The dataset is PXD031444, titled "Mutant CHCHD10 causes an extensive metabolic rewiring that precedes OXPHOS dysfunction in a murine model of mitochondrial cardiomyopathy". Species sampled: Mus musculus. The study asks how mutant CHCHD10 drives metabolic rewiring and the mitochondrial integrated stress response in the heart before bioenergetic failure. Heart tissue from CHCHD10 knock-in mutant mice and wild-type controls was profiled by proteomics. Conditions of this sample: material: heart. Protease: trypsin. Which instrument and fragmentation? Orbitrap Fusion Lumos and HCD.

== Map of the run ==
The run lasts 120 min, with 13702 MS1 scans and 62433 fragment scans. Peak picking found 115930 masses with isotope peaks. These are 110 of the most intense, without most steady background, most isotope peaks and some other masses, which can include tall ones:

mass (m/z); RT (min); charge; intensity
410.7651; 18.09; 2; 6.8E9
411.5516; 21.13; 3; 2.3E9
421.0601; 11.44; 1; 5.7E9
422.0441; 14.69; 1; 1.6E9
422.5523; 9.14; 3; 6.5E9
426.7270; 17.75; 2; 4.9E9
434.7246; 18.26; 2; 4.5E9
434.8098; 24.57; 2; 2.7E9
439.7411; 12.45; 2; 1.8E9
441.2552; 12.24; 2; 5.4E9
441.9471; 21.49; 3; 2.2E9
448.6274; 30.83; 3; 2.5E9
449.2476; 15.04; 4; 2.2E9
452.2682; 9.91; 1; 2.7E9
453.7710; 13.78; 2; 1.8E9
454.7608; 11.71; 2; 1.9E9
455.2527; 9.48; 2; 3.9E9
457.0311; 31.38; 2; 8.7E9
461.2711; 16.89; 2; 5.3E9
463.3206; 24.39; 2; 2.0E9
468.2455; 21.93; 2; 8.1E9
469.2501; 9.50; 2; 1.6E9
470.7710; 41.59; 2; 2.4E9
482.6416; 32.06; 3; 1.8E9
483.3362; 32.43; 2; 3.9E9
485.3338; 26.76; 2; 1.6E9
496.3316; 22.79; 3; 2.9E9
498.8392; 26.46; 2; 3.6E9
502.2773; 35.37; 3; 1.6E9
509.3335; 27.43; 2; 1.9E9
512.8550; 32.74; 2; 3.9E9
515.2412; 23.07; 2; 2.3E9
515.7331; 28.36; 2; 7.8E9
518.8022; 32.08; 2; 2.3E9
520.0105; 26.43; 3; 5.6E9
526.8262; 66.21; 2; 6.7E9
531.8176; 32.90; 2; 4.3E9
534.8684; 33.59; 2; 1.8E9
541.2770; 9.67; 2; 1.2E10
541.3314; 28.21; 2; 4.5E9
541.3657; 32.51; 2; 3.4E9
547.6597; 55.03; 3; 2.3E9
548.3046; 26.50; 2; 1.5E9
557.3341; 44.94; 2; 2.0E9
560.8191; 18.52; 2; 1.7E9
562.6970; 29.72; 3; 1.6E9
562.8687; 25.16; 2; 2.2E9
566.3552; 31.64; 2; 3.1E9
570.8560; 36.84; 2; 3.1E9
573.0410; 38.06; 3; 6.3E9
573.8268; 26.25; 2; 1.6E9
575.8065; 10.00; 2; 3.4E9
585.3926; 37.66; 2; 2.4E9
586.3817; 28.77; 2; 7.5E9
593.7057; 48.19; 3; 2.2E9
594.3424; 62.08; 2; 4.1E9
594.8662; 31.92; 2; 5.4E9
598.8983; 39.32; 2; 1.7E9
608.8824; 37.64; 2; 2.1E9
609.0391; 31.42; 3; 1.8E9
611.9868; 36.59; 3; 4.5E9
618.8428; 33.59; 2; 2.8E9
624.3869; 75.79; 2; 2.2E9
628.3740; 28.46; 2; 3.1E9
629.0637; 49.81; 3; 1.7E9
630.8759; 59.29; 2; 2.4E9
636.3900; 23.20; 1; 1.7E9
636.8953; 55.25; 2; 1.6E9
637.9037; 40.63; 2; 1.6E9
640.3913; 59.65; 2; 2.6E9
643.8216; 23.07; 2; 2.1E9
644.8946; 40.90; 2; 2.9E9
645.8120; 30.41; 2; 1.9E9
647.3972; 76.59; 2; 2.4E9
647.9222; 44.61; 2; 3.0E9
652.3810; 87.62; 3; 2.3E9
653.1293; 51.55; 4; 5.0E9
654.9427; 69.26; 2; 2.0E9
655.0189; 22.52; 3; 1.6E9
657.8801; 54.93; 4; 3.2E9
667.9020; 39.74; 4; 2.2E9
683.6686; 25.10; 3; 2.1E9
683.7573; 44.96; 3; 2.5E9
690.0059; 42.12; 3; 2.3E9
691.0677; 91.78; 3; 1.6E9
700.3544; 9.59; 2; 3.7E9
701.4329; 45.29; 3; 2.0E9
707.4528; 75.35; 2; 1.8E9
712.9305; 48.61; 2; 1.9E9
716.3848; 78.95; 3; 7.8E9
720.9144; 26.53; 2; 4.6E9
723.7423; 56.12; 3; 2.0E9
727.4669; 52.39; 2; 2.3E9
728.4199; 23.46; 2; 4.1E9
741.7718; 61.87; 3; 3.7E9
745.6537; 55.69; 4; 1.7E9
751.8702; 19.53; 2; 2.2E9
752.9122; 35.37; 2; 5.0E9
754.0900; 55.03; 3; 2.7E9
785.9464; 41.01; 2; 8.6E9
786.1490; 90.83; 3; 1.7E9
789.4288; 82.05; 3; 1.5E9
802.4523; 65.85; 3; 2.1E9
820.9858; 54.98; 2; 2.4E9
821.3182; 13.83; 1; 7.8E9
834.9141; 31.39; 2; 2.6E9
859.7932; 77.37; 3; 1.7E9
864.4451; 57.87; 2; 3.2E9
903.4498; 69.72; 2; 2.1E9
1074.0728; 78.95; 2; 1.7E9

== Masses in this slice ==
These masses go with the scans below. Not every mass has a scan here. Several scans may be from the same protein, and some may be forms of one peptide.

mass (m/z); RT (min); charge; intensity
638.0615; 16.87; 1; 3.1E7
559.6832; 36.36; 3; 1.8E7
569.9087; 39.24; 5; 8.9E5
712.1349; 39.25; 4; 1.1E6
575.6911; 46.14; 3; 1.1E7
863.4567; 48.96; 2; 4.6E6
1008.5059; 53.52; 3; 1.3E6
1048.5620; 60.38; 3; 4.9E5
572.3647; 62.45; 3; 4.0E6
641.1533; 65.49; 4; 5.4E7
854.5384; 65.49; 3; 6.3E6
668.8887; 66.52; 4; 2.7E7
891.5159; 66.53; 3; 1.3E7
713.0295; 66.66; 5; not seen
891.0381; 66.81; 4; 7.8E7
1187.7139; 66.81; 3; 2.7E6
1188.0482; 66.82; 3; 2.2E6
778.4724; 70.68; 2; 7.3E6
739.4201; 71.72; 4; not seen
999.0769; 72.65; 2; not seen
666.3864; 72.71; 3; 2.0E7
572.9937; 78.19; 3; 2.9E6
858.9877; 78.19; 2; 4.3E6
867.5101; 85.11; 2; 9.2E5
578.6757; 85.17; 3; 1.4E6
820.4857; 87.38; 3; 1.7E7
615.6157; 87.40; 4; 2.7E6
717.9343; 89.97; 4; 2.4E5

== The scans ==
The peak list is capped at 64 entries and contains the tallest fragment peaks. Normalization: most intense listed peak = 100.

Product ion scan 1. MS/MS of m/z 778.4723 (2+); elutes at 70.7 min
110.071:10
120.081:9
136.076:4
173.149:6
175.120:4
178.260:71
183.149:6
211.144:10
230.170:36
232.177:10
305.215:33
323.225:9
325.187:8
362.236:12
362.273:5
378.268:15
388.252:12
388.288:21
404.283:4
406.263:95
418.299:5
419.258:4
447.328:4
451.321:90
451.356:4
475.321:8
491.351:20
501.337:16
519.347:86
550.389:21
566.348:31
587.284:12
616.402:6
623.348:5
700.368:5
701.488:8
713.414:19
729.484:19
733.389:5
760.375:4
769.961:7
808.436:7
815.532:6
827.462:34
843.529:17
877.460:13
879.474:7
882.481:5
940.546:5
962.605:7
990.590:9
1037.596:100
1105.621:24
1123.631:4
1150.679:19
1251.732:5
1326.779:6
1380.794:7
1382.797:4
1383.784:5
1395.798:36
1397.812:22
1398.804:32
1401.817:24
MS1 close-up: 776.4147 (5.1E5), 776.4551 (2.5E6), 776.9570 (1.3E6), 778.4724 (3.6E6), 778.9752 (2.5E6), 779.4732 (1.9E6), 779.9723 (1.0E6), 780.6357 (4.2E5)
Rank 1: [+304.2071]-TLPLNFDK[+304.2071], 99%
Source protein: Pregnancy zone protein (Pzp, Q61838)
Peak labels:
ion	m/z
Imm-F	120.081
int(LP-CO)	183.149
int(LP)	211.144
intact tag	305.215
int(PLN)	325.187
a1	378.268
b1	406.263
y1	451.321
a2	491.351
b2-H2O	501.337
b2	519.347
y2	566.348
int(PLNFD)	587.284
b3	616.402
a4	701.488
y3	713.414
b4	729.484
parent-NH3 2+	769.961
a5	815.532
y4	827.462
b5	843.529
y5	940.546
a6	962.605
b6	990.590
y6	1037.596
b7	1105.621
y7	1150.679

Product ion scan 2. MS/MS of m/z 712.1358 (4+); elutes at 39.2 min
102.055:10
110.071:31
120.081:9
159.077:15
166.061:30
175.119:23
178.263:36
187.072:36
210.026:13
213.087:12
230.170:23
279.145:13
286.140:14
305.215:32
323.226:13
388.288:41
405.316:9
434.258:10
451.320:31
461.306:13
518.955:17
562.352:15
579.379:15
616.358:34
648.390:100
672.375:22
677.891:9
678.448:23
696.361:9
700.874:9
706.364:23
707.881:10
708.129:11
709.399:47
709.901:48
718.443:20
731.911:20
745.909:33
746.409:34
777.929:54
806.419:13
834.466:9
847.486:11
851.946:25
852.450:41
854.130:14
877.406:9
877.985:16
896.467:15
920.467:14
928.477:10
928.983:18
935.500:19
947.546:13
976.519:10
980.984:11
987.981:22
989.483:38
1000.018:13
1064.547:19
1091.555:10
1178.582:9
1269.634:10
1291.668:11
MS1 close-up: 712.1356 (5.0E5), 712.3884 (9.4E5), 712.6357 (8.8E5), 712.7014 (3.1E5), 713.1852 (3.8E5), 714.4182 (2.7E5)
Rank 1: DAVK[+304.2071]EEDSLHWQRPGDVQK[+304.2071], 99%
Source protein: Pregnancy zone protein (Pzp, Q61838)
Peak labels:
ion	m/z
Imm-E	102.055
Imm-H	110.071
a2	159.077
b2	187.072
b3	286.140
intact tag	305.215
y1	451.320
y10 3+	518.955
y2-NH3	562.352
y2	579.379
y8 2+	616.358
y3	678.448
parent-NH3 4+	707.881
parent-NH3 4+ 13C	708.129
y9 2+	709.399
y9 2+ 13C	709.901
b4	718.443
y10 2+	777.929
int(K[+304.2071]EED)	806.419
y11 2+	834.466
b5	847.486
y16 3+	854.130
y12 2+	877.985
y13 2+	935.500
y6	947.546
b6	976.519
y14 2+	1000.018
y15 2+	1064.547
b7	1091.555
b8	1178.582
b9	1291.668

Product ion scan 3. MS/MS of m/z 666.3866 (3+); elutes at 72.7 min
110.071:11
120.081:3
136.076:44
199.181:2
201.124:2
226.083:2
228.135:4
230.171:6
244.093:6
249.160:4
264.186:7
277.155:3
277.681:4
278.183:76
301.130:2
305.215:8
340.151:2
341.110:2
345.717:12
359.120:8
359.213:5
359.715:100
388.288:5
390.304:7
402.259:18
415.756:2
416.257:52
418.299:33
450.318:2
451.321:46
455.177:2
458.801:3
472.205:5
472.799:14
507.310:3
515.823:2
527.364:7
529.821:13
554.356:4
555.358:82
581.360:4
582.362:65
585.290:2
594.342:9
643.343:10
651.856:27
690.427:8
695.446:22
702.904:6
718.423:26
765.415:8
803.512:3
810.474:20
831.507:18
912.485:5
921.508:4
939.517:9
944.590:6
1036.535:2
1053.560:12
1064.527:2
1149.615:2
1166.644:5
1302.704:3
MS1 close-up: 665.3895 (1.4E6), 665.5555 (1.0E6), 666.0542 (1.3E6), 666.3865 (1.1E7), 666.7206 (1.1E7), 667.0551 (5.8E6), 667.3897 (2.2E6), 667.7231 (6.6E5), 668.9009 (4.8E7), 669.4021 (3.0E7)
Rank 1: [+304.2071]-IHYLLNEDIMK[+304.2071], 99%
Source protein: Pregnancy zone protein (Pzp, Q61838)
Peak labels:
ion	m/z
Imm-H	110.071
Imm-Y	136.076
int(NE-H2O)	226.083
int(LN)	228.135
int(NE)	244.093
int(YL-CO)	249.160
int(YL)	277.155
b2 2+	278.183
int(HY)	301.130
intact tag	305.215
int(NED-H2O)	341.110
int(NED)	359.120
b3 2+	359.715
a1	390.304
b4 2+	416.257
b1	418.299
y1	451.321
int(LNED)	472.205
b5 2+	472.799
a2	527.364
b6 2+	529.821
b2	555.358
y2	582.362
b7 2+	594.342
b8-NH3 2+	643.343
b8 2+	651.856
a3	690.427
y3	695.446
b3	718.423
a4	803.512
y4	810.474
b4	831.507
y5-H2O	921.508
y5	939.517
b5	944.590
y6-NH3	1036.535
y6	1053.560
y7-NH3	1149.615
y7	1166.644
b8	1302.704

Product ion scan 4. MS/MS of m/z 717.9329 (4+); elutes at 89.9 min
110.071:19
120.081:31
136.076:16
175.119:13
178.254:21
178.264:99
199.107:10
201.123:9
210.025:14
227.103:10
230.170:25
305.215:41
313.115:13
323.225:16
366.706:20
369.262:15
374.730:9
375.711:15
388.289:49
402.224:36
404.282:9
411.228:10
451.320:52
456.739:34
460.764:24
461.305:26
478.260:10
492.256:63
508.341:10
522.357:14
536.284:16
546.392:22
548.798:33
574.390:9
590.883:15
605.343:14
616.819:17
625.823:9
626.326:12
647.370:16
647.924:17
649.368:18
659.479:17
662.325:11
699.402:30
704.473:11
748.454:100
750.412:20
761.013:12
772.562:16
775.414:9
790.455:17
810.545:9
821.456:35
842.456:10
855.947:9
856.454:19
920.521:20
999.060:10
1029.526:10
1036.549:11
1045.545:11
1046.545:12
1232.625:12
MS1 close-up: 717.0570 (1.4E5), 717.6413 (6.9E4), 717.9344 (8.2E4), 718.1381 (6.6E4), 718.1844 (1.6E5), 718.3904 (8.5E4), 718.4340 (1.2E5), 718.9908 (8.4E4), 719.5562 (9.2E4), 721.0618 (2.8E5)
Rank 1: [+304.2071]-C[+57.0215]ALTAVDQSVLLLK[+304.2071]PEAK[+304.2071], 99%
Source protein: Pregnancy zone protein (Pzp, Q61838)
Peak labels:
ion	m/z
intact tag	305.215
y4 2+	374.730
y1	451.320
y2	522.357
b2	536.284
y5 2+	590.883
b3	649.368
int(LLK[+304.2071])	659.479
y4	748.454
b4	750.412
int(LLLK[+304.2071])	772.562
b5	821.456
b6	920.521
b9-H2O	1232.625

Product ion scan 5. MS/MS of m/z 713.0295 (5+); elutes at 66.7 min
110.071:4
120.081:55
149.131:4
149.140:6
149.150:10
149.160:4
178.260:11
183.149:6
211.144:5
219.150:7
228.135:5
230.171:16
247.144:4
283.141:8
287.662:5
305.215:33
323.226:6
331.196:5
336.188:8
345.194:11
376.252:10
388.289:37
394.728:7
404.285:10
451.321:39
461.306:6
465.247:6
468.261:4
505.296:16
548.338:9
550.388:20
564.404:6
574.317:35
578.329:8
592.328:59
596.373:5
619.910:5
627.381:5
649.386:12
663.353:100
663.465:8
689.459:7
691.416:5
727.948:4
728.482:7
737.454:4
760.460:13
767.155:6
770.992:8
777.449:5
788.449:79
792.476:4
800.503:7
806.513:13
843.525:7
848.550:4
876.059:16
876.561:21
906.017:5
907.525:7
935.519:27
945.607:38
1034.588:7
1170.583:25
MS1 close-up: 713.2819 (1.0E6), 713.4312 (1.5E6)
Rank 1: [+304.2071]-AESPVFVQTDK[+304.2071]PIYK[+304.2071]PGQIVK[+304.2071], 99%
Source protein: Pregnancy zone protein (Pzp, Q61838)
Peak labels:
ion	m/z
Imm-F	120.081
int(PI-CO)	183.149
int(PI)	211.144
int(VF-CO)	219.150
int(VQ)	228.135
int(VF)	247.144
int(PGQ)	283.141
intact tag	305.215
b1	376.252
y1	451.321
b2	505.296
int(DK[+304.2071])	548.338
y2	550.388
b3-H2O	574.317
b3	592.328
int(YK[+304.2071])	596.373
int(TDK[+304.2071])	649.386
y7 2+	689.459
y11 3+	728.482
y8 2+	770.992
int(QTDK[+304.2071])	777.449
b5	788.449
y13 3+	800.503
int(K[+304.2071]PIY)	806.513
y5	848.550
y10 2+	876.059
y10 2+ 13C	876.561
b11 2+	906.017
a6	907.525
b6	935.519
y6	945.607
b7	1034.588

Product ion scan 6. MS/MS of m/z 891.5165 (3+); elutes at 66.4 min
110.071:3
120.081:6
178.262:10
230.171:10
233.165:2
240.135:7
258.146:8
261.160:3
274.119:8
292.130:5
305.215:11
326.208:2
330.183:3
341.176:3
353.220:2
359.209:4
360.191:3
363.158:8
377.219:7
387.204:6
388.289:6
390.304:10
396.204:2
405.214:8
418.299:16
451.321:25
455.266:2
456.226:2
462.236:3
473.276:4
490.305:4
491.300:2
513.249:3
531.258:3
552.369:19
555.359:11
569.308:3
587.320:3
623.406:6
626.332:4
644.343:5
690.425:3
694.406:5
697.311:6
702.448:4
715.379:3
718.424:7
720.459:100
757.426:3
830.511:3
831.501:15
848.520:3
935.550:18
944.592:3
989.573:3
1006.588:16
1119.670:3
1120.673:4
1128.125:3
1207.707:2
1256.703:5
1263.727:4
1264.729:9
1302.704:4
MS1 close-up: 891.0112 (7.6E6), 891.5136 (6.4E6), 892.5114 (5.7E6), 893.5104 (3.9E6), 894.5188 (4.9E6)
Compared with scan 3, the neutral mass is about 675.39 Da heavier. Recurring here: that scan's b1, b2, b3, b4, b5, b8 and y1.
Rank 1: [+304.2071]-IHYLLNEDIMK[+304.2071]NEK[+304.2071], 99%
Source protein: Pregnancy zone protein (Pzp, Q61838)
Peak labels:
ion	m/z
Imm-H	110.071
intact tag	305.215
a1	390.304
b1	418.299
y1	451.321
b2	555.359
a3	690.425
y3	694.406
b3	718.424
b4	831.501
b5	944.592
y13 2+	1128.125
b8	1302.704

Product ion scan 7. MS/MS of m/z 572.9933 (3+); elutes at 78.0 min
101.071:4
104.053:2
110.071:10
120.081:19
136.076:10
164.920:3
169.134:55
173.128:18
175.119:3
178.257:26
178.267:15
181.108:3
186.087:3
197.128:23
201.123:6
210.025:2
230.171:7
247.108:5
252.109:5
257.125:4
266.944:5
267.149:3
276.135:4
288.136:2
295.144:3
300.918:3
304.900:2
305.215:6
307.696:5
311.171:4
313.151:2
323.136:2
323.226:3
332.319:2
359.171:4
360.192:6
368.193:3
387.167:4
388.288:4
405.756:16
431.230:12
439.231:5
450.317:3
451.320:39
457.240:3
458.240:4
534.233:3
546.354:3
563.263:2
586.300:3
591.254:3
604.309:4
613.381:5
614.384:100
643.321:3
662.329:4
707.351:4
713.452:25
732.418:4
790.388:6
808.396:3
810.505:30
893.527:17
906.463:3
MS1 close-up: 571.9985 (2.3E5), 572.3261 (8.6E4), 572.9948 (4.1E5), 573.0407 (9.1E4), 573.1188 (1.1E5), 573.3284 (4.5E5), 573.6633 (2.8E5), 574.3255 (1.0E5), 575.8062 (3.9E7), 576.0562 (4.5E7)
Rank 1: TVQGAFFGVPVYK[+304.2071], 99%
Source protein: Pregnancy zone protein (Pzp, Q61838)
Peak labels:
ion	m/z
Imm-Q	101.071
Imm-F	120.081
Imm-Y	136.076
int(VP-CO)	169.134
a2	173.128
int(QG)	186.087
int(VP)	197.128
b2	201.123
int(QGA)	257.125
int(FF-CO)	267.149
int(GAF)	276.135
int(FF)	295.144
intact tag	305.215
y2 2+	307.696
b3-H2O	311.171
int(PVY)	360.192
b4-H2O	368.193
y4 2+	405.756
b5-H2O	439.231
y1	451.320
b5	457.240
b6-H2O	586.300
b6	604.309
y2	614.384
y3	713.452
b8-H2O	790.388
b8	808.396
y4	810.505

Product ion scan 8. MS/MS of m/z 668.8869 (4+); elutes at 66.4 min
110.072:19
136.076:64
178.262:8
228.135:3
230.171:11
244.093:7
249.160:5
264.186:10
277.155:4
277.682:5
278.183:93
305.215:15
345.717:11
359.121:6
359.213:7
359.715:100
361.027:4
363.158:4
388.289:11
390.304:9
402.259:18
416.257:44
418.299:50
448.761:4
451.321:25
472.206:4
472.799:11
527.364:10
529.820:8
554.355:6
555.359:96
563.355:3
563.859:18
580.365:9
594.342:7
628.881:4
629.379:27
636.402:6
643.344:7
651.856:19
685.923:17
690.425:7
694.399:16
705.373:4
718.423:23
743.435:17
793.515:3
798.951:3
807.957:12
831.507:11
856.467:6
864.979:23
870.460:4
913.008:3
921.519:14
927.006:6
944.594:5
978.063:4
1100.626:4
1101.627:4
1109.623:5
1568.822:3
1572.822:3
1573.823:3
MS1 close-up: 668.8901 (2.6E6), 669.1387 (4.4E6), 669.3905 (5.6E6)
The same neutral mass as scan 6, in a different charge state and at about the same time. Shared peaks include that scan's b1, b2, b3, b4, b5 and y1.
Rank 1: [+304.2071]-IHYLLNEDIMK[+304.2071]NEK[+304.2071], 99%
Source protein: Pregnancy zone protein (Pzp, Q61838)
Peak labels:
ion	m/z
Imm-H	110.072
Imm-Y	136.076
int(LN)	228.135
int(NE)	244.093
int(YL-CO)	249.160
int(YL)	277.155
b2 2+	278.183
intact tag	305.215
int(NED)	359.121
b3 2+	359.715
a1	390.304
b4 2+	416.257
b1	418.299
y1	451.321
int(LNED)	472.206
b5 2+	472.799
a2	527.364
b6 2+	529.820
b2	555.359
y4 2+	563.859
y2	580.365
b7 2+	594.342
y5 2+	629.379
b8-NH3 2+	643.344
b8 2+	651.856
y6 2+	685.923
a3	690.425
b3	718.423
y7 2+	743.435
y8-H2O 2+	798.951
y8 2+	807.957
b4	831.507
y9-NH3 2+	856.467
y9 2+	864.979
y10-NH3 2+	913.008
y10 2+	921.519
b5	944.594
y11 2+	978.063

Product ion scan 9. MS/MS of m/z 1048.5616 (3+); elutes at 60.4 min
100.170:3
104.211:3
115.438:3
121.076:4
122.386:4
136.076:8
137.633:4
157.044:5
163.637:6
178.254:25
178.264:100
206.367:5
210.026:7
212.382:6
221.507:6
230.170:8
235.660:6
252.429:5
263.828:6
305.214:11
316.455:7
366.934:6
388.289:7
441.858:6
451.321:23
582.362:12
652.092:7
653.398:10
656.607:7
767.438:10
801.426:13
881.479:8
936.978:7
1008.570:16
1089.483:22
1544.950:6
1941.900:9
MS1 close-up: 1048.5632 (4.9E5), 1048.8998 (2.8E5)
Rank 1: [+304.2071]-QK[+304.2071]ENGC[+57.0215]FQQSGYLLNNAMK[+304.2071] with an M+1 precursor, 85%
Source protein: Pregnancy zone protein (Pzp, Q61838)
Peak labels:
ion	m/z
Imm-Y	136.076
intact tag	305.214
y1	451.321
y2	582.362
y3	653.398
y4	767.438
y5	881.479
b11 2+	936.978

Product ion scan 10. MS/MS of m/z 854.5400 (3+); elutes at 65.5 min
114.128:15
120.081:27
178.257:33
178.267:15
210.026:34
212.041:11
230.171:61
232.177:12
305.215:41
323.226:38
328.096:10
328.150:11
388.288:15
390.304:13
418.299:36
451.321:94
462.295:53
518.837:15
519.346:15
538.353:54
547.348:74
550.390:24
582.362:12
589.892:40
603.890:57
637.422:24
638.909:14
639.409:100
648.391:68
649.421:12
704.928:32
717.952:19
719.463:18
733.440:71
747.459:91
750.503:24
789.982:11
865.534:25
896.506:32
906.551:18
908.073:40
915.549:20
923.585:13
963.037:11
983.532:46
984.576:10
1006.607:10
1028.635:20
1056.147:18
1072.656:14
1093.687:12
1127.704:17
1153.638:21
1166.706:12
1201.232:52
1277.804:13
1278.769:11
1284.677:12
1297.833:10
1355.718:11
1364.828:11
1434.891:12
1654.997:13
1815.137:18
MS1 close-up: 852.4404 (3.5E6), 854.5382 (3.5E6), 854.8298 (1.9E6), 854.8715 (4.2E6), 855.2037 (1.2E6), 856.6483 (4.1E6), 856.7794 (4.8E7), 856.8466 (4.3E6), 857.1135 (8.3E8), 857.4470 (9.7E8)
Rank 1: [+304.2071]-LTEVPALVHK[+304.2071]DTVVK[+304.2071], 90%
Source protein: Pregnancy zone protein (Pzp, Q61838)
Peak labels:
ion	m/z
intact tag	305.215
a1	390.304
b1	418.299
y1	451.321
b2	519.346
y2	550.390
b3	648.391
y6 2+	649.421
y7 2+	717.952
a4	719.463
b4	747.459
y4	750.503
y5	865.534
b11 2+	906.551
y11 2+	908.073
b6	915.549
b13 2+	1006.607
b7	1028.635
b14 2+	1056.147
y14 2+	1072.656
b8	1127.704
y6	1297.833
y7	1434.891
y11	1815.137
Probable second peptide in the scan: [+304.2071]-K[+304.2071]ADIGIAMGISGSDVSK[+304.2071] [z=3] - y2 538.353, y3 637.422, y6 896.506, b3 923.585, y7 983.532, b5 1093.687, y9 1153.638, b7 1277.804, y10 1284.677, y11 1355.718

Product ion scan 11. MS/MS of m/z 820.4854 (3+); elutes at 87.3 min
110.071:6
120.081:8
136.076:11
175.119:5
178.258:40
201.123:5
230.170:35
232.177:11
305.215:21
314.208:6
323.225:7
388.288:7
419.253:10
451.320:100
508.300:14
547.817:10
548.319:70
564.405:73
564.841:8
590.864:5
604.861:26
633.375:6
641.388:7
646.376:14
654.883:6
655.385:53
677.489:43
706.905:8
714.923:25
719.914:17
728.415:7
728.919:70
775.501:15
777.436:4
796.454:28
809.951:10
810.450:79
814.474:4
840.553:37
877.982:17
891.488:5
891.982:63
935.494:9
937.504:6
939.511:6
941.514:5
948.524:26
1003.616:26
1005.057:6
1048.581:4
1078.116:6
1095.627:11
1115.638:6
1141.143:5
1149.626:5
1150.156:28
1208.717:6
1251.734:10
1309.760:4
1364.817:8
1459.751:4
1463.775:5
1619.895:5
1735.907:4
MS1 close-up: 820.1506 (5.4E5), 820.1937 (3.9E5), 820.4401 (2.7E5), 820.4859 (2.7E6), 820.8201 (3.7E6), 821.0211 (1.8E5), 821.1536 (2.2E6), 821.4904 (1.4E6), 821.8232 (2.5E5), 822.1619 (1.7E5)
Rank 1: [+304.2071]-NEK[+304.2071]DLTFYYLIK[+304.2071], 99%
Source protein: Pregnancy zone protein (Pzp, Q61838)
Peak labels:
ion	m/z
Imm-F	120.081
Imm-Y	136.076
intact tag	305.215
y1	451.320
b4 2+	548.319
y2	564.405
b5 2+	604.861
b6-H2O 2+	646.376
b6 2+	655.385
y3	677.489
b7-H2O 2+	719.914
b7 2+	728.919
b8 2+	810.450
parent-H2O 3+	814.474
y4	840.553
b9 2+	891.982
b10-H2O 2+	939.511
b10 2+	948.524
y5	1003.616
b4	1095.627
b5	1208.717
y7	1251.734
b6	1309.760
y8	1364.817
b8	1619.895

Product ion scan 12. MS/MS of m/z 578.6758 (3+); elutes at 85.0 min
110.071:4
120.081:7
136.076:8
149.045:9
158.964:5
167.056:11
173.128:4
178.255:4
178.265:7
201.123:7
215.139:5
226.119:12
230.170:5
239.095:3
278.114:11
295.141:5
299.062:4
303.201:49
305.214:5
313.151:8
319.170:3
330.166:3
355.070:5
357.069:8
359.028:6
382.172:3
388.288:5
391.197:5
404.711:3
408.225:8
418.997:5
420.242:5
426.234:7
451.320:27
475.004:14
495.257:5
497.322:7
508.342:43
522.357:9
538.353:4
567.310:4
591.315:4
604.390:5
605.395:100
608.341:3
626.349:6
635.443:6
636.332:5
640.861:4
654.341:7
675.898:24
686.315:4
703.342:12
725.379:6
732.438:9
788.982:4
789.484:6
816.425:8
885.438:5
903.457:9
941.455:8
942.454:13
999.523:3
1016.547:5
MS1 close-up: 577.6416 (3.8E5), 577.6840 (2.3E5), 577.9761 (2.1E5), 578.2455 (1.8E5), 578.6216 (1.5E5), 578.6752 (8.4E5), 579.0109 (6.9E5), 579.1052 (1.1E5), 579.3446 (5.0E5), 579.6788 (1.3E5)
Rank 1: LSPQSIYNLLPGK[+304.2071], 99%
Source protein: Pregnancy zone protein (Pzp, Q61838)
Peak labels:
ion	m/z
Imm-Y	136.076
a2	173.128
b2	201.123
int(PQ)	226.119
int(YN)	278.114
int(SPQ-H2O)	295.141
y3 2+	303.201
intact tag	305.214
int(SPQ)	313.151
int(IYN)	391.197
b4-H2O	408.225
b4	426.234
y1	451.320
b5-H2O	495.257
y2	508.342
y3	605.395
b6-H2O	608.341
b6	626.349
int(PQSIYN)	703.342
b8-H2O	885.438
b8	903.457
b9-NH3	999.523
b9	1016.547

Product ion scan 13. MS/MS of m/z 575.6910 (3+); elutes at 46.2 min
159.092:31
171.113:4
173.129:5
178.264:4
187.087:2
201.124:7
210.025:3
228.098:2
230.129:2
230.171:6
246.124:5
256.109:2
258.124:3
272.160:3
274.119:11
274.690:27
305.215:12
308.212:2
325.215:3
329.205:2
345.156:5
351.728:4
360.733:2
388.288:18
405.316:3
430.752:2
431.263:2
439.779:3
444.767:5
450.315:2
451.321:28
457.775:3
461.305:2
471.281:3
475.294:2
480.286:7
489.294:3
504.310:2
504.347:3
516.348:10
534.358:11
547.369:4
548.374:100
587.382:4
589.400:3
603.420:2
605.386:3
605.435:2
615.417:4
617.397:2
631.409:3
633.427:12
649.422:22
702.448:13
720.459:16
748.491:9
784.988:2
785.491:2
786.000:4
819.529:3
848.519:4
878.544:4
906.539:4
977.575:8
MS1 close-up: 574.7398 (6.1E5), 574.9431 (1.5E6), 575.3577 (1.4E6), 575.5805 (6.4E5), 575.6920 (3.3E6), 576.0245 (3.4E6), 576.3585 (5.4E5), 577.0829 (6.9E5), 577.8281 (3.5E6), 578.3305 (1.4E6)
Rank 1: K[+304.2071]TVSWAVTPK[+304.2071], 95%
Source protein: Pregnancy zone protein (Pzp, Q61838)
Peak labels:
ion	m/z
Imm-W	159.092
int(AV)	171.113
int(TV-CO)	173.129
int(TV)	201.124
int(WA-CO)	230.129
int(SW-CO)	246.124
int(SW-H2O)	256.109
int(WA)	258.124
int(AVT)	272.160
int(SW)	274.119
y2 2+	274.690
intact tag	305.215
b3-H2O 2+	308.212
y3 2+	325.215
int(SWA)	345.156
b4-H2O 2+	351.728
b4 2+	360.733
a1	405.316
b5-H2O 2+	444.767
y1	451.321
b6-H2O 2+	480.286
b6 2+	489.294
b2-H2O	516.348
b2	534.358
y2	548.374
a3	605.435
b3-H2O	615.417
y3-H2O	631.409
b3	633.427
y3	649.422
b4-H2O	702.448
b4	720.459
y4	748.491
y5	819.529
a5	878.544
b5	906.539
b6	977.575

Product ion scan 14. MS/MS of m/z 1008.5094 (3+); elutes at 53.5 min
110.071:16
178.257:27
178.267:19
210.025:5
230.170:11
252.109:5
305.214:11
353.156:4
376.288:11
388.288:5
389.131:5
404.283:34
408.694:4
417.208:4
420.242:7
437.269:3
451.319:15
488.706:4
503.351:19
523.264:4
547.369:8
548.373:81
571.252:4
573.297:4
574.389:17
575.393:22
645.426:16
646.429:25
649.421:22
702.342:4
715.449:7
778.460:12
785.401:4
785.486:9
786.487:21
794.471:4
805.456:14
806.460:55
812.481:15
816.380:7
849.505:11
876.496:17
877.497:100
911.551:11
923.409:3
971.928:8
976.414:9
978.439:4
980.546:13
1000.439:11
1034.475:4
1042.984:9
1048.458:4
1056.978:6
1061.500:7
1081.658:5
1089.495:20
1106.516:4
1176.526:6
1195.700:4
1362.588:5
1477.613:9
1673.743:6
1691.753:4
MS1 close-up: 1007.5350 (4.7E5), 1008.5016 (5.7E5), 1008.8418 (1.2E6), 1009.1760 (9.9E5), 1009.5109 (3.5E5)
Rank 1: [+304.2071]-DH[+15.9949]ENC[+57.0215]ISGEDITHNGIVYTPK[+304.2071], 90%
Source protein: Pregnancy zone protein (Pzp, Q61838)
Peak labels:
ion	m/z
Imm-H	110.071
intact tag	305.214
int(THN)	353.156
int(SGED)	389.131
b4 2+	408.694
b1	420.242
y1	451.319
b5 2+	488.706
y2	548.373
b2	573.297
y3	649.421
b3	702.342
y4-H2O	794.471
y4	812.481
b4	816.380
y5	911.551
b14 2+	971.928
b5	976.414
b15 2+	1000.439
b16-NH3 2+	1048.458
b16 2+	1056.978
a6	1061.500
y7	1081.658
b6	1089.495
b17 2+	1106.516
b7	1176.526
y8	1195.700
b9	1362.588
b10	1477.613
b12-H2O	1673.743
b12	1691.753

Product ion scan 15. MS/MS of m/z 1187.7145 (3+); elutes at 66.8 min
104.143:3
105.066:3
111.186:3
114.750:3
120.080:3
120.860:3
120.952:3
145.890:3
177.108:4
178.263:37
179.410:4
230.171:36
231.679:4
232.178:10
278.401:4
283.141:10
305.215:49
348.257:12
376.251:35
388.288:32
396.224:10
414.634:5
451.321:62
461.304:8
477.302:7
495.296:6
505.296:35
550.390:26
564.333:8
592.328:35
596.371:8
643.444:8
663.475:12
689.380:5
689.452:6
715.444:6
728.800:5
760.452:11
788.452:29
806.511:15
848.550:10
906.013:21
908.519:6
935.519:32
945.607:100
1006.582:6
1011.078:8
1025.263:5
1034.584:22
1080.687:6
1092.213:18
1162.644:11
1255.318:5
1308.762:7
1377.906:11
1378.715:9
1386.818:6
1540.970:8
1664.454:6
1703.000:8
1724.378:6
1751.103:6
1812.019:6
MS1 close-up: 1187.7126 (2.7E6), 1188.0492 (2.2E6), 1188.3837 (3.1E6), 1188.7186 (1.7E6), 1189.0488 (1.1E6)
Same neutral mass as scan 5, at another charge and at about the same time. The peaks in common include that scan's b6, b7, b11 2+, y1, y2, y5, y6 and y7 2+.
Rank 1: [+304.2071]-AESPVFVQTDK[+304.2071]PIYK[+304.2071]PGQIVK[+304.2071], 99%
Source protein: Pregnancy zone protein (Pzp, Q61838)
Peak labels:
ion	m/z
Imm-F	120.080
int(PGQ)	283.141
intact tag	305.215
a1	348.257
b1	376.251
int(PGQI)	396.224
y1	451.321
a2	477.302
int(PGQIV)	495.296
b2	505.296
y2	550.390
a3	564.333
b3	592.328
int(YK[+304.2071])	596.371
int(K[+304.2071]PI)	643.444
y3	663.475
b4	689.380
y7 2+	689.452
int(K[+304.2071]PGQ)	715.444
a5	760.452
b5	788.452
int(K[+304.2071]PIY)	806.511
y5	848.550
b11 2+	906.013
b6	935.519
y6	945.607
b13 2+	1011.078
b7	1034.584
y11 2+	1092.213
b8	1162.644
b15 2+	1308.762
y7	1377.906
b10	1378.715
y8	1540.970
y10	1751.103

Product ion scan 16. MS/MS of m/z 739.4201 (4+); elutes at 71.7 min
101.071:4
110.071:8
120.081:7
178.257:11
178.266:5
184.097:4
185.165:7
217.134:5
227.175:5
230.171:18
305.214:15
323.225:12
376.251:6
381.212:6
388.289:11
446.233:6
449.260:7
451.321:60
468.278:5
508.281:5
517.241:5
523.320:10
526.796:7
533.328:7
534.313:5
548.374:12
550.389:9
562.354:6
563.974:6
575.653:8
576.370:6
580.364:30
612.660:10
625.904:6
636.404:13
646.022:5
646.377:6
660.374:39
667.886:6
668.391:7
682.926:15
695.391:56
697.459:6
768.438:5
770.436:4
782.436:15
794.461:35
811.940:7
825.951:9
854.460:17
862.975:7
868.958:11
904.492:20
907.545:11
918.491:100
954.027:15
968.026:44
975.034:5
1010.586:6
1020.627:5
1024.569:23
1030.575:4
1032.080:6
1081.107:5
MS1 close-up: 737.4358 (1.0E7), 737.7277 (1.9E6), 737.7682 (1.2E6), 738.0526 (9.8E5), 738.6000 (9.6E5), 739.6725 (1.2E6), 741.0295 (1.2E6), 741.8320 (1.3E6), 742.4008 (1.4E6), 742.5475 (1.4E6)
Rank 1: [+304.2071]-VNTNYRPGLPFSGQVLLVDEK[+304.2071], 99%
Source protein: Pregnancy zone protein (Pzp, Q61838)
Peak labels:
ion	m/z
Imm-Q	101.071
Imm-F	120.081
int(LL)	227.175
intact tag	305.214
y1	451.321
int(PFSGQ)	517.241
b6 2+	526.796
y2-H2O	562.354
y2	580.364
b9 2+	660.374
y3	695.391
b11 2+	782.436
y4	794.461
b12 2+	825.951
b13 2+	854.460
y5	907.545
b14 2+	918.491
b15 2+	968.026
y6	1020.627
b16 2+	1024.569
b17 2+	1081.107

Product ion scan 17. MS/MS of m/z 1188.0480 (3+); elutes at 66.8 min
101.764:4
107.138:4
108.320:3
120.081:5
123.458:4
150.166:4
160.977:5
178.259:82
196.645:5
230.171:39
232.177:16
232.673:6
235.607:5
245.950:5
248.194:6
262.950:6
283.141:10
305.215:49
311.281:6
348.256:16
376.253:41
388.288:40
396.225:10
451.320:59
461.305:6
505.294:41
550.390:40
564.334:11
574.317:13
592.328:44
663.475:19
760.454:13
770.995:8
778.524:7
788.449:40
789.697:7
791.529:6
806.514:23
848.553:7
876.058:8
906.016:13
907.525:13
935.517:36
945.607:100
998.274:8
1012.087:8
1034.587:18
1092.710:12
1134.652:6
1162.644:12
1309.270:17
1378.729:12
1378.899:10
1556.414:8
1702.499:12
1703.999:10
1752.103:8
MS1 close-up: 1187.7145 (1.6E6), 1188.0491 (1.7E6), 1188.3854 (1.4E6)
Rank 1: [+304.2071]-AESPVFVQTDK[+304.2071]PIYK[+304.2071]PGQIVK[+304.2071] with an M+1 precursor, 99%
Source protein: Pregnancy zone protein (Pzp, Q61838)
Peak labels:
ion	m/z
Imm-F	120.081
int(PGQ)	283.141
intact tag	305.215
a1	348.256
b1	376.253
int(PGQI)	396.225
y1	451.320
b2	505.294
y2	550.390
a3	564.334
b3-H2O	574.317
b3	592.328
y3	663.475
a5	760.454
y8 2+	770.995
b5	788.449
y4	791.529
int(K[+304.2071]PIY)	806.514
y5	848.553
y10 2+	876.058
b11 2+	906.016
a6	907.525
b6	935.517
y6	945.607
b7	1034.587
a8	1134.652
b8	1162.644
b10	1378.729

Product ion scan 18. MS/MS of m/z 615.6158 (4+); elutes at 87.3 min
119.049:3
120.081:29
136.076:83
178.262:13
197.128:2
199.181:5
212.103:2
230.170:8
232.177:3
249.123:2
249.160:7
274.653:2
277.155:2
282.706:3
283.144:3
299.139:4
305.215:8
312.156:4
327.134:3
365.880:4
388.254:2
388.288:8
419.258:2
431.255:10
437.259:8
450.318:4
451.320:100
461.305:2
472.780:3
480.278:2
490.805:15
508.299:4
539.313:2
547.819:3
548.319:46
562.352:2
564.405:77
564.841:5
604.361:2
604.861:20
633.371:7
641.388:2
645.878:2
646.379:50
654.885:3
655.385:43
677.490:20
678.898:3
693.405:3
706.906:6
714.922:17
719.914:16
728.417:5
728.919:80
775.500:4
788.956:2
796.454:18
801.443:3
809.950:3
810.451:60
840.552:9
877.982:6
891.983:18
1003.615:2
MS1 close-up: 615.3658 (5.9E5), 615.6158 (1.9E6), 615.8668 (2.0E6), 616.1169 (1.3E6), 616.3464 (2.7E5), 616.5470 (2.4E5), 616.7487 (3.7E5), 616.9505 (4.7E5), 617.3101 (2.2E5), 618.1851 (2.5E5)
Same neutral mass as scan 11, in a different charge state and at about the same time. Recurring here: scan 11's b7 2+, b8 2+, b9 2+, y1, y2, y3, y4 and y5.
Rank 1: [+304.2071]-NEK[+304.2071]DLTFYYLIK[+304.2071], 99%
Source protein: Pregnancy zone protein (Pzp, Q61838)
Peak labels:
ion	m/z
Imm-F	120.081
Imm-Y	136.076
int(TF)	249.123
int(YL-CO)	249.160
int(YL)	277.155
y2 2+	282.706
int(YY-CO)	299.139
intact tag	305.215
int(YY)	327.134
b1	419.258
y1	451.320
b3 2+	490.805
b4-H2O 2+	539.313
b4 2+	548.319
int(EK[+304.2071])	562.352
y2	564.405
b5 2+	604.861
b6-H2O 2+	646.379
b6 2+	655.385
y3	677.490
b7-H2O 2+	719.914
b7 2+	728.919
b8-H2O 2+	801.443
b8 2+	810.451
y4	840.552
b9 2+	891.983
y5	1003.615

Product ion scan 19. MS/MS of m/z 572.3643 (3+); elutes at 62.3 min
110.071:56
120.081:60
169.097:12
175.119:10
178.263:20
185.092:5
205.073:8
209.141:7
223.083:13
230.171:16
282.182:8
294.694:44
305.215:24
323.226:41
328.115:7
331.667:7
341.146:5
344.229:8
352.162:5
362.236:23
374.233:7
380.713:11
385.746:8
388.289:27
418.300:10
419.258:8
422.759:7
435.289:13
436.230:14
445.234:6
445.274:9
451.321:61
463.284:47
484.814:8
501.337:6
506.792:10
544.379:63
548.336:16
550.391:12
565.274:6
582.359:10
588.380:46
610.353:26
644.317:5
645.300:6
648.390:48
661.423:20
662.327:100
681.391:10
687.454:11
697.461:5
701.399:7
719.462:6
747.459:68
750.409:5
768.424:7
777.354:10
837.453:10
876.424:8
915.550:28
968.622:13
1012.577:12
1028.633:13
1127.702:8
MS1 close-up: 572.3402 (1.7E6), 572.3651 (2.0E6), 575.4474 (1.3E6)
Compared with scan 10, the neutral mass is about 846.53 Da lighter. The peaks in common include scan 10's b1, b3, b4, b6, b7, b8 and y1. Shifted by that mass, divided by the ion's charge: that scan's y7 2+ to 294.694 (y2 2+ here), y11 to 968.622 (y6 here), y11 2+ to 484.814 (y6 2+ here).
Rank 1: [+304.2071]-LTEVPALVHK[+304.2071], 99%
Source protein: Pregnancy zone protein (Pzp, Q61838)
Peak labels:
ion	m/z
Imm-H	110.071
int(PAL)	282.182
y2 2+	294.694
intact tag	305.215
y3 2+	344.229
b1	418.300
y1	451.321
y6 2+	484.814
b2-H2O	501.337
y2	588.380
b3	648.390
y3	687.454
a4	719.462
b4	747.459
b6	915.550
y6	968.622
b7	1028.633
b8	1127.702

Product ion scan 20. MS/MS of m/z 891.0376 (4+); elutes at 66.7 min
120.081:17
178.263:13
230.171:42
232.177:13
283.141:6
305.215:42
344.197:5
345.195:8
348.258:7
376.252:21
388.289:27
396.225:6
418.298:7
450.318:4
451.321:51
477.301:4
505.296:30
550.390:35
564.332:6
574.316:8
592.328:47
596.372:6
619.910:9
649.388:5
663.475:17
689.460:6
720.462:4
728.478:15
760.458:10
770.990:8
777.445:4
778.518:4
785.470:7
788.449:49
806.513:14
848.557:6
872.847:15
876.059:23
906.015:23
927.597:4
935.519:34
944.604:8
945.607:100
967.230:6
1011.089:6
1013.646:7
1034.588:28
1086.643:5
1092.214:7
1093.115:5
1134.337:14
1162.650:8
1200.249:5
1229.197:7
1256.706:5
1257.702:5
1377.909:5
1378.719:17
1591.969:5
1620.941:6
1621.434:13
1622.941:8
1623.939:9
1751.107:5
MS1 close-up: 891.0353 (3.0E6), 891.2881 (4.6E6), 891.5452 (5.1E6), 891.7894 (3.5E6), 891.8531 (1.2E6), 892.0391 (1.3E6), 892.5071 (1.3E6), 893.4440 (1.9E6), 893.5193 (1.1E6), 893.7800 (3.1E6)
The same neutral mass as scan 15, in a different charge state and at about the same time. Recurring here: that scan's y2, y3, y5, y6, y7, y7 2+, y10 and y11 2+.
Rank 1: [+304.2071]-AESPVFVQTDK[+304.2071]PIYK[+304.2071]PGQIVK[+304.2071], 99%
Source protein: Pregnancy zone protein (Pzp, Q61838)
Peak labels:
ion	m/z
Imm-F	120.081
int(PGQ)	283.141
intact tag	305.215
int(PVF)	344.197
a1	348.258
b1	376.252
int(PGQI)	396.225
y1	451.321
a2	477.301
b2	505.296
y2	550.390
a3	564.332
b3-H2O	574.316
b3	592.328
int(YK[+304.2071])	596.372
int(TDK[+304.2071])	649.388
y3	663.475
y7 2+	689.460
y11 3+	728.478
a5	760.458
y8 2+	770.990
int(QTDK[+304.2071])	777.445
b5	788.449
int(K[+304.2071]PIY)	806.513
y5	848.557
b15 3+	872.847
y10 2+	876.059
b11 2+	906.015
b6	935.519
y6	945.607
b13 2+	1011.089
b7	1034.588
y11 2+	1092.214
b8	1162.650
y13 2+	1200.249
y7	1377.909
b10	1378.719
y10	1751.107

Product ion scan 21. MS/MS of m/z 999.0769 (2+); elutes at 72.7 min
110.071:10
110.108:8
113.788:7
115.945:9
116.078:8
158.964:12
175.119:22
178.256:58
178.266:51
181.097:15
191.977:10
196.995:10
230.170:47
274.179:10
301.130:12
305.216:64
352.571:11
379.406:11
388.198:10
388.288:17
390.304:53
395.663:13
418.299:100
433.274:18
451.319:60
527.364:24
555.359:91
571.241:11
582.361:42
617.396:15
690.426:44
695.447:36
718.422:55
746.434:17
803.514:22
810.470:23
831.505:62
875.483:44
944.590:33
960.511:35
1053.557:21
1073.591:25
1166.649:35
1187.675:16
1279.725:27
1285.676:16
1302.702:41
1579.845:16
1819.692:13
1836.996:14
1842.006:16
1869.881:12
Same neutral mass as scan 3, in a different charge state and at about the same time. The peaks in common include that scan's b5, b8, y1, y2, y3, y4, y6 and y7.
Rank 1: [+304.2071]-IHYLLNEDIMK[+304.2071], 99%
Source protein: Pregnancy zone protein (Pzp, Q61838)
Peak labels:
ion	m/z
Imm-H	110.071
int(HY)	301.130
intact tag	305.216
a1	390.304
b1	418.299
y1	451.319
a2	527.364
b2	555.359
y2	582.361
a3	690.426
y3	695.447
b3	718.422
a4	803.514
y4	810.470
b4	831.505
b5	944.590
y6	1053.557
y7	1166.649
b7	1187.675
y8	1279.725
b8-NH3	1285.676
b8	1302.702
y10	1579.845

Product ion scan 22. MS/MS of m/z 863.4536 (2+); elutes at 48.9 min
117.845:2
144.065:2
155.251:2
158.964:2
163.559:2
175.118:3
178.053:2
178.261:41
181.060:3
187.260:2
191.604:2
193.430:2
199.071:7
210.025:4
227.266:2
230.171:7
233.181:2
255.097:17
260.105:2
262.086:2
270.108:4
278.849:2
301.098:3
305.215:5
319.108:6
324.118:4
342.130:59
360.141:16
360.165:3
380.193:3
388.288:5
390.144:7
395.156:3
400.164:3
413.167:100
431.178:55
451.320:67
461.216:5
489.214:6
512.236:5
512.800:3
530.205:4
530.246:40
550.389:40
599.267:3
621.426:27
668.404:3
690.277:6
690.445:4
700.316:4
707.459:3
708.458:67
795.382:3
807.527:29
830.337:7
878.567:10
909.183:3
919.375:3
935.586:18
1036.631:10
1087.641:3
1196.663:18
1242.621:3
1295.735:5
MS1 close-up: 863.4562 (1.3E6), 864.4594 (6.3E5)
Rank 1: [+42.0106]-TESAVC[+57.0215]TGAVSAVK[+304.2071], 99%
Source protein: Leucine-rich repeat-containing protein 39 (Lrrc39, Q8BGI7)
Peak labels:
ion	m/z
b1	144.065
b2-H2O	255.097
int(VC[+57.0215])	260.105
int(C[+57.0215]T)	262.086
int(C[+57.0215]TG-H2O)	301.098
intact tag	305.215
int(C[+57.0215]TG)	319.108
b3-H2O	342.130
b3	360.141
int(C[+57.0215]TGA)	390.144
b4-H2O	413.167
b4	431.178
y1	451.320
b5-H2O	512.236
b5	530.246
y2	550.389
y3	621.426
b6	690.277
y4-H2O	690.445
y4	708.458
y5	807.527
b8-H2O	830.337
y6	878.567
y7	935.586
y8	1036.631
y9	1196.663
y10	1295.735

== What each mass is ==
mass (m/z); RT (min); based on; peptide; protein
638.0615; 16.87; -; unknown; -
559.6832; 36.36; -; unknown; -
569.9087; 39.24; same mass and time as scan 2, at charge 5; DAVK[+304.2071]EEDSLHWQRPGDVQK[+304.2071]; Pzp
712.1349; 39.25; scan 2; DAVK[+304.2071]EEDSLHWQRPGDVQK[+304.2071]; Pzp
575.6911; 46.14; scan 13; K[+304.2071]TVSWAVTPK[+304.2071]; Pzp
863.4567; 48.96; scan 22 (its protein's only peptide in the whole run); [+42.0106]-TESAVC[+57.0215]TGAVSAVK[+304.2071]; Lrrc39 (rests on one peptide)
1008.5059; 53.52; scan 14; [+304.2071]-DH[+15.9949]ENC[+57.0215]ISGEDITHNGIVYTPK[+304.2071]; Pzp
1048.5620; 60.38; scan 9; [+304.2071]-QK[+304.2071]ENGC[+57.0215]FQQSGYLLNNAMK[+304.2071] with an M+1 precursor; Pzp
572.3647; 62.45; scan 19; [+304.2071]-LTEVPALVHK[+304.2071]; Pzp
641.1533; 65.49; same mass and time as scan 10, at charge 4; [+304.2071]-LTEVPALVHK[+304.2071]DTVVK[+304.2071]; Pzp
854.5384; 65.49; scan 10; [+304.2071]-LTEVPALVHK[+304.2071]DTVVK[+304.2071]; Pzp
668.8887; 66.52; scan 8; [+304.2071]-IHYLLNEDIMK[+304.2071]NEK[+304.2071]; Pzp
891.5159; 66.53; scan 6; [+304.2071]-IHYLLNEDIMK[+304.2071]NEK[+304.2071]; Pzp
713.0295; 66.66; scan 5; [+304.2071]-AESPVFVQTDK[+304.2071]PIYK[+304.2071]PGQIVK[+304.2071]; Pzp
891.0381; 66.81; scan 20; [+304.2071]-AESPVFVQTDK[+304.2071]PIYK[+304.2071]PGQIVK[+304.2071]; Pzp
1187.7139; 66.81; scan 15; [+304.2071]-AESPVFVQTDK[+304.2071]PIYK[+304.2071]PGQIVK[+304.2071]; Pzp
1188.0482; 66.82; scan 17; [+304.2071]-AESPVFVQTDK[+304.2071]PIYK[+304.2071]PGQIVK[+304.2071] with an M+1 precursor; Pzp
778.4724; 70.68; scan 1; [+304.2071]-TLPLNFDK[+304.2071]; Pzp
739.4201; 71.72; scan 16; [+304.2071]-VNTNYRPGLPFSGQVLLVDEK[+304.2071]; Pzp
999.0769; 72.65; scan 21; [+304.2071]-IHYLLNEDIMK[+304.2071]; Pzp
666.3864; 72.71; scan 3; [+304.2071]-IHYLLNEDIMK[+304.2071]; Pzp
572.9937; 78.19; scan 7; TVQGAFFGVPVYK[+304.2071]; Pzp
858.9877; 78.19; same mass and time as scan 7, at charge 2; TVQGAFFGVPVYK[+304.2071]; Pzp
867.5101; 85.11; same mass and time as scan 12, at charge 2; LSPQSIYNLLPGK[+304.2071]; Pzp
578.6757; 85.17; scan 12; LSPQSIYNLLPGK[+304.2071]; Pzp
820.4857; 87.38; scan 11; [+304.2071]-NEK[+304.2071]DLTFYYLIK[+304.2071]; Pzp
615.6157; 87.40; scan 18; [+304.2071]-NEK[+304.2071]DLTFYYLIK[+304.2071]; Pzp
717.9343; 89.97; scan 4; [+304.2071]-C[+57.0215]ALTAVDQSVLLLK[+304.2071]PEAK[+304.2071]; Pzp

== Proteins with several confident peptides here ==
- Scans 1, 2, 3, 4, 5, 6, 7, 8, 9, 10, 11, 12, 13, 14, 15, 16, 17, 18, 19, 20 and 21: 15 peptides of Pregnancy zone protein (Pzp, Q61838). These scans cover residues 123-143, 354-374, 477-499, 594-658, 866-875, 899-913, 1087-1105, 1185-1203 and 1366-1373 of its 1495 residues.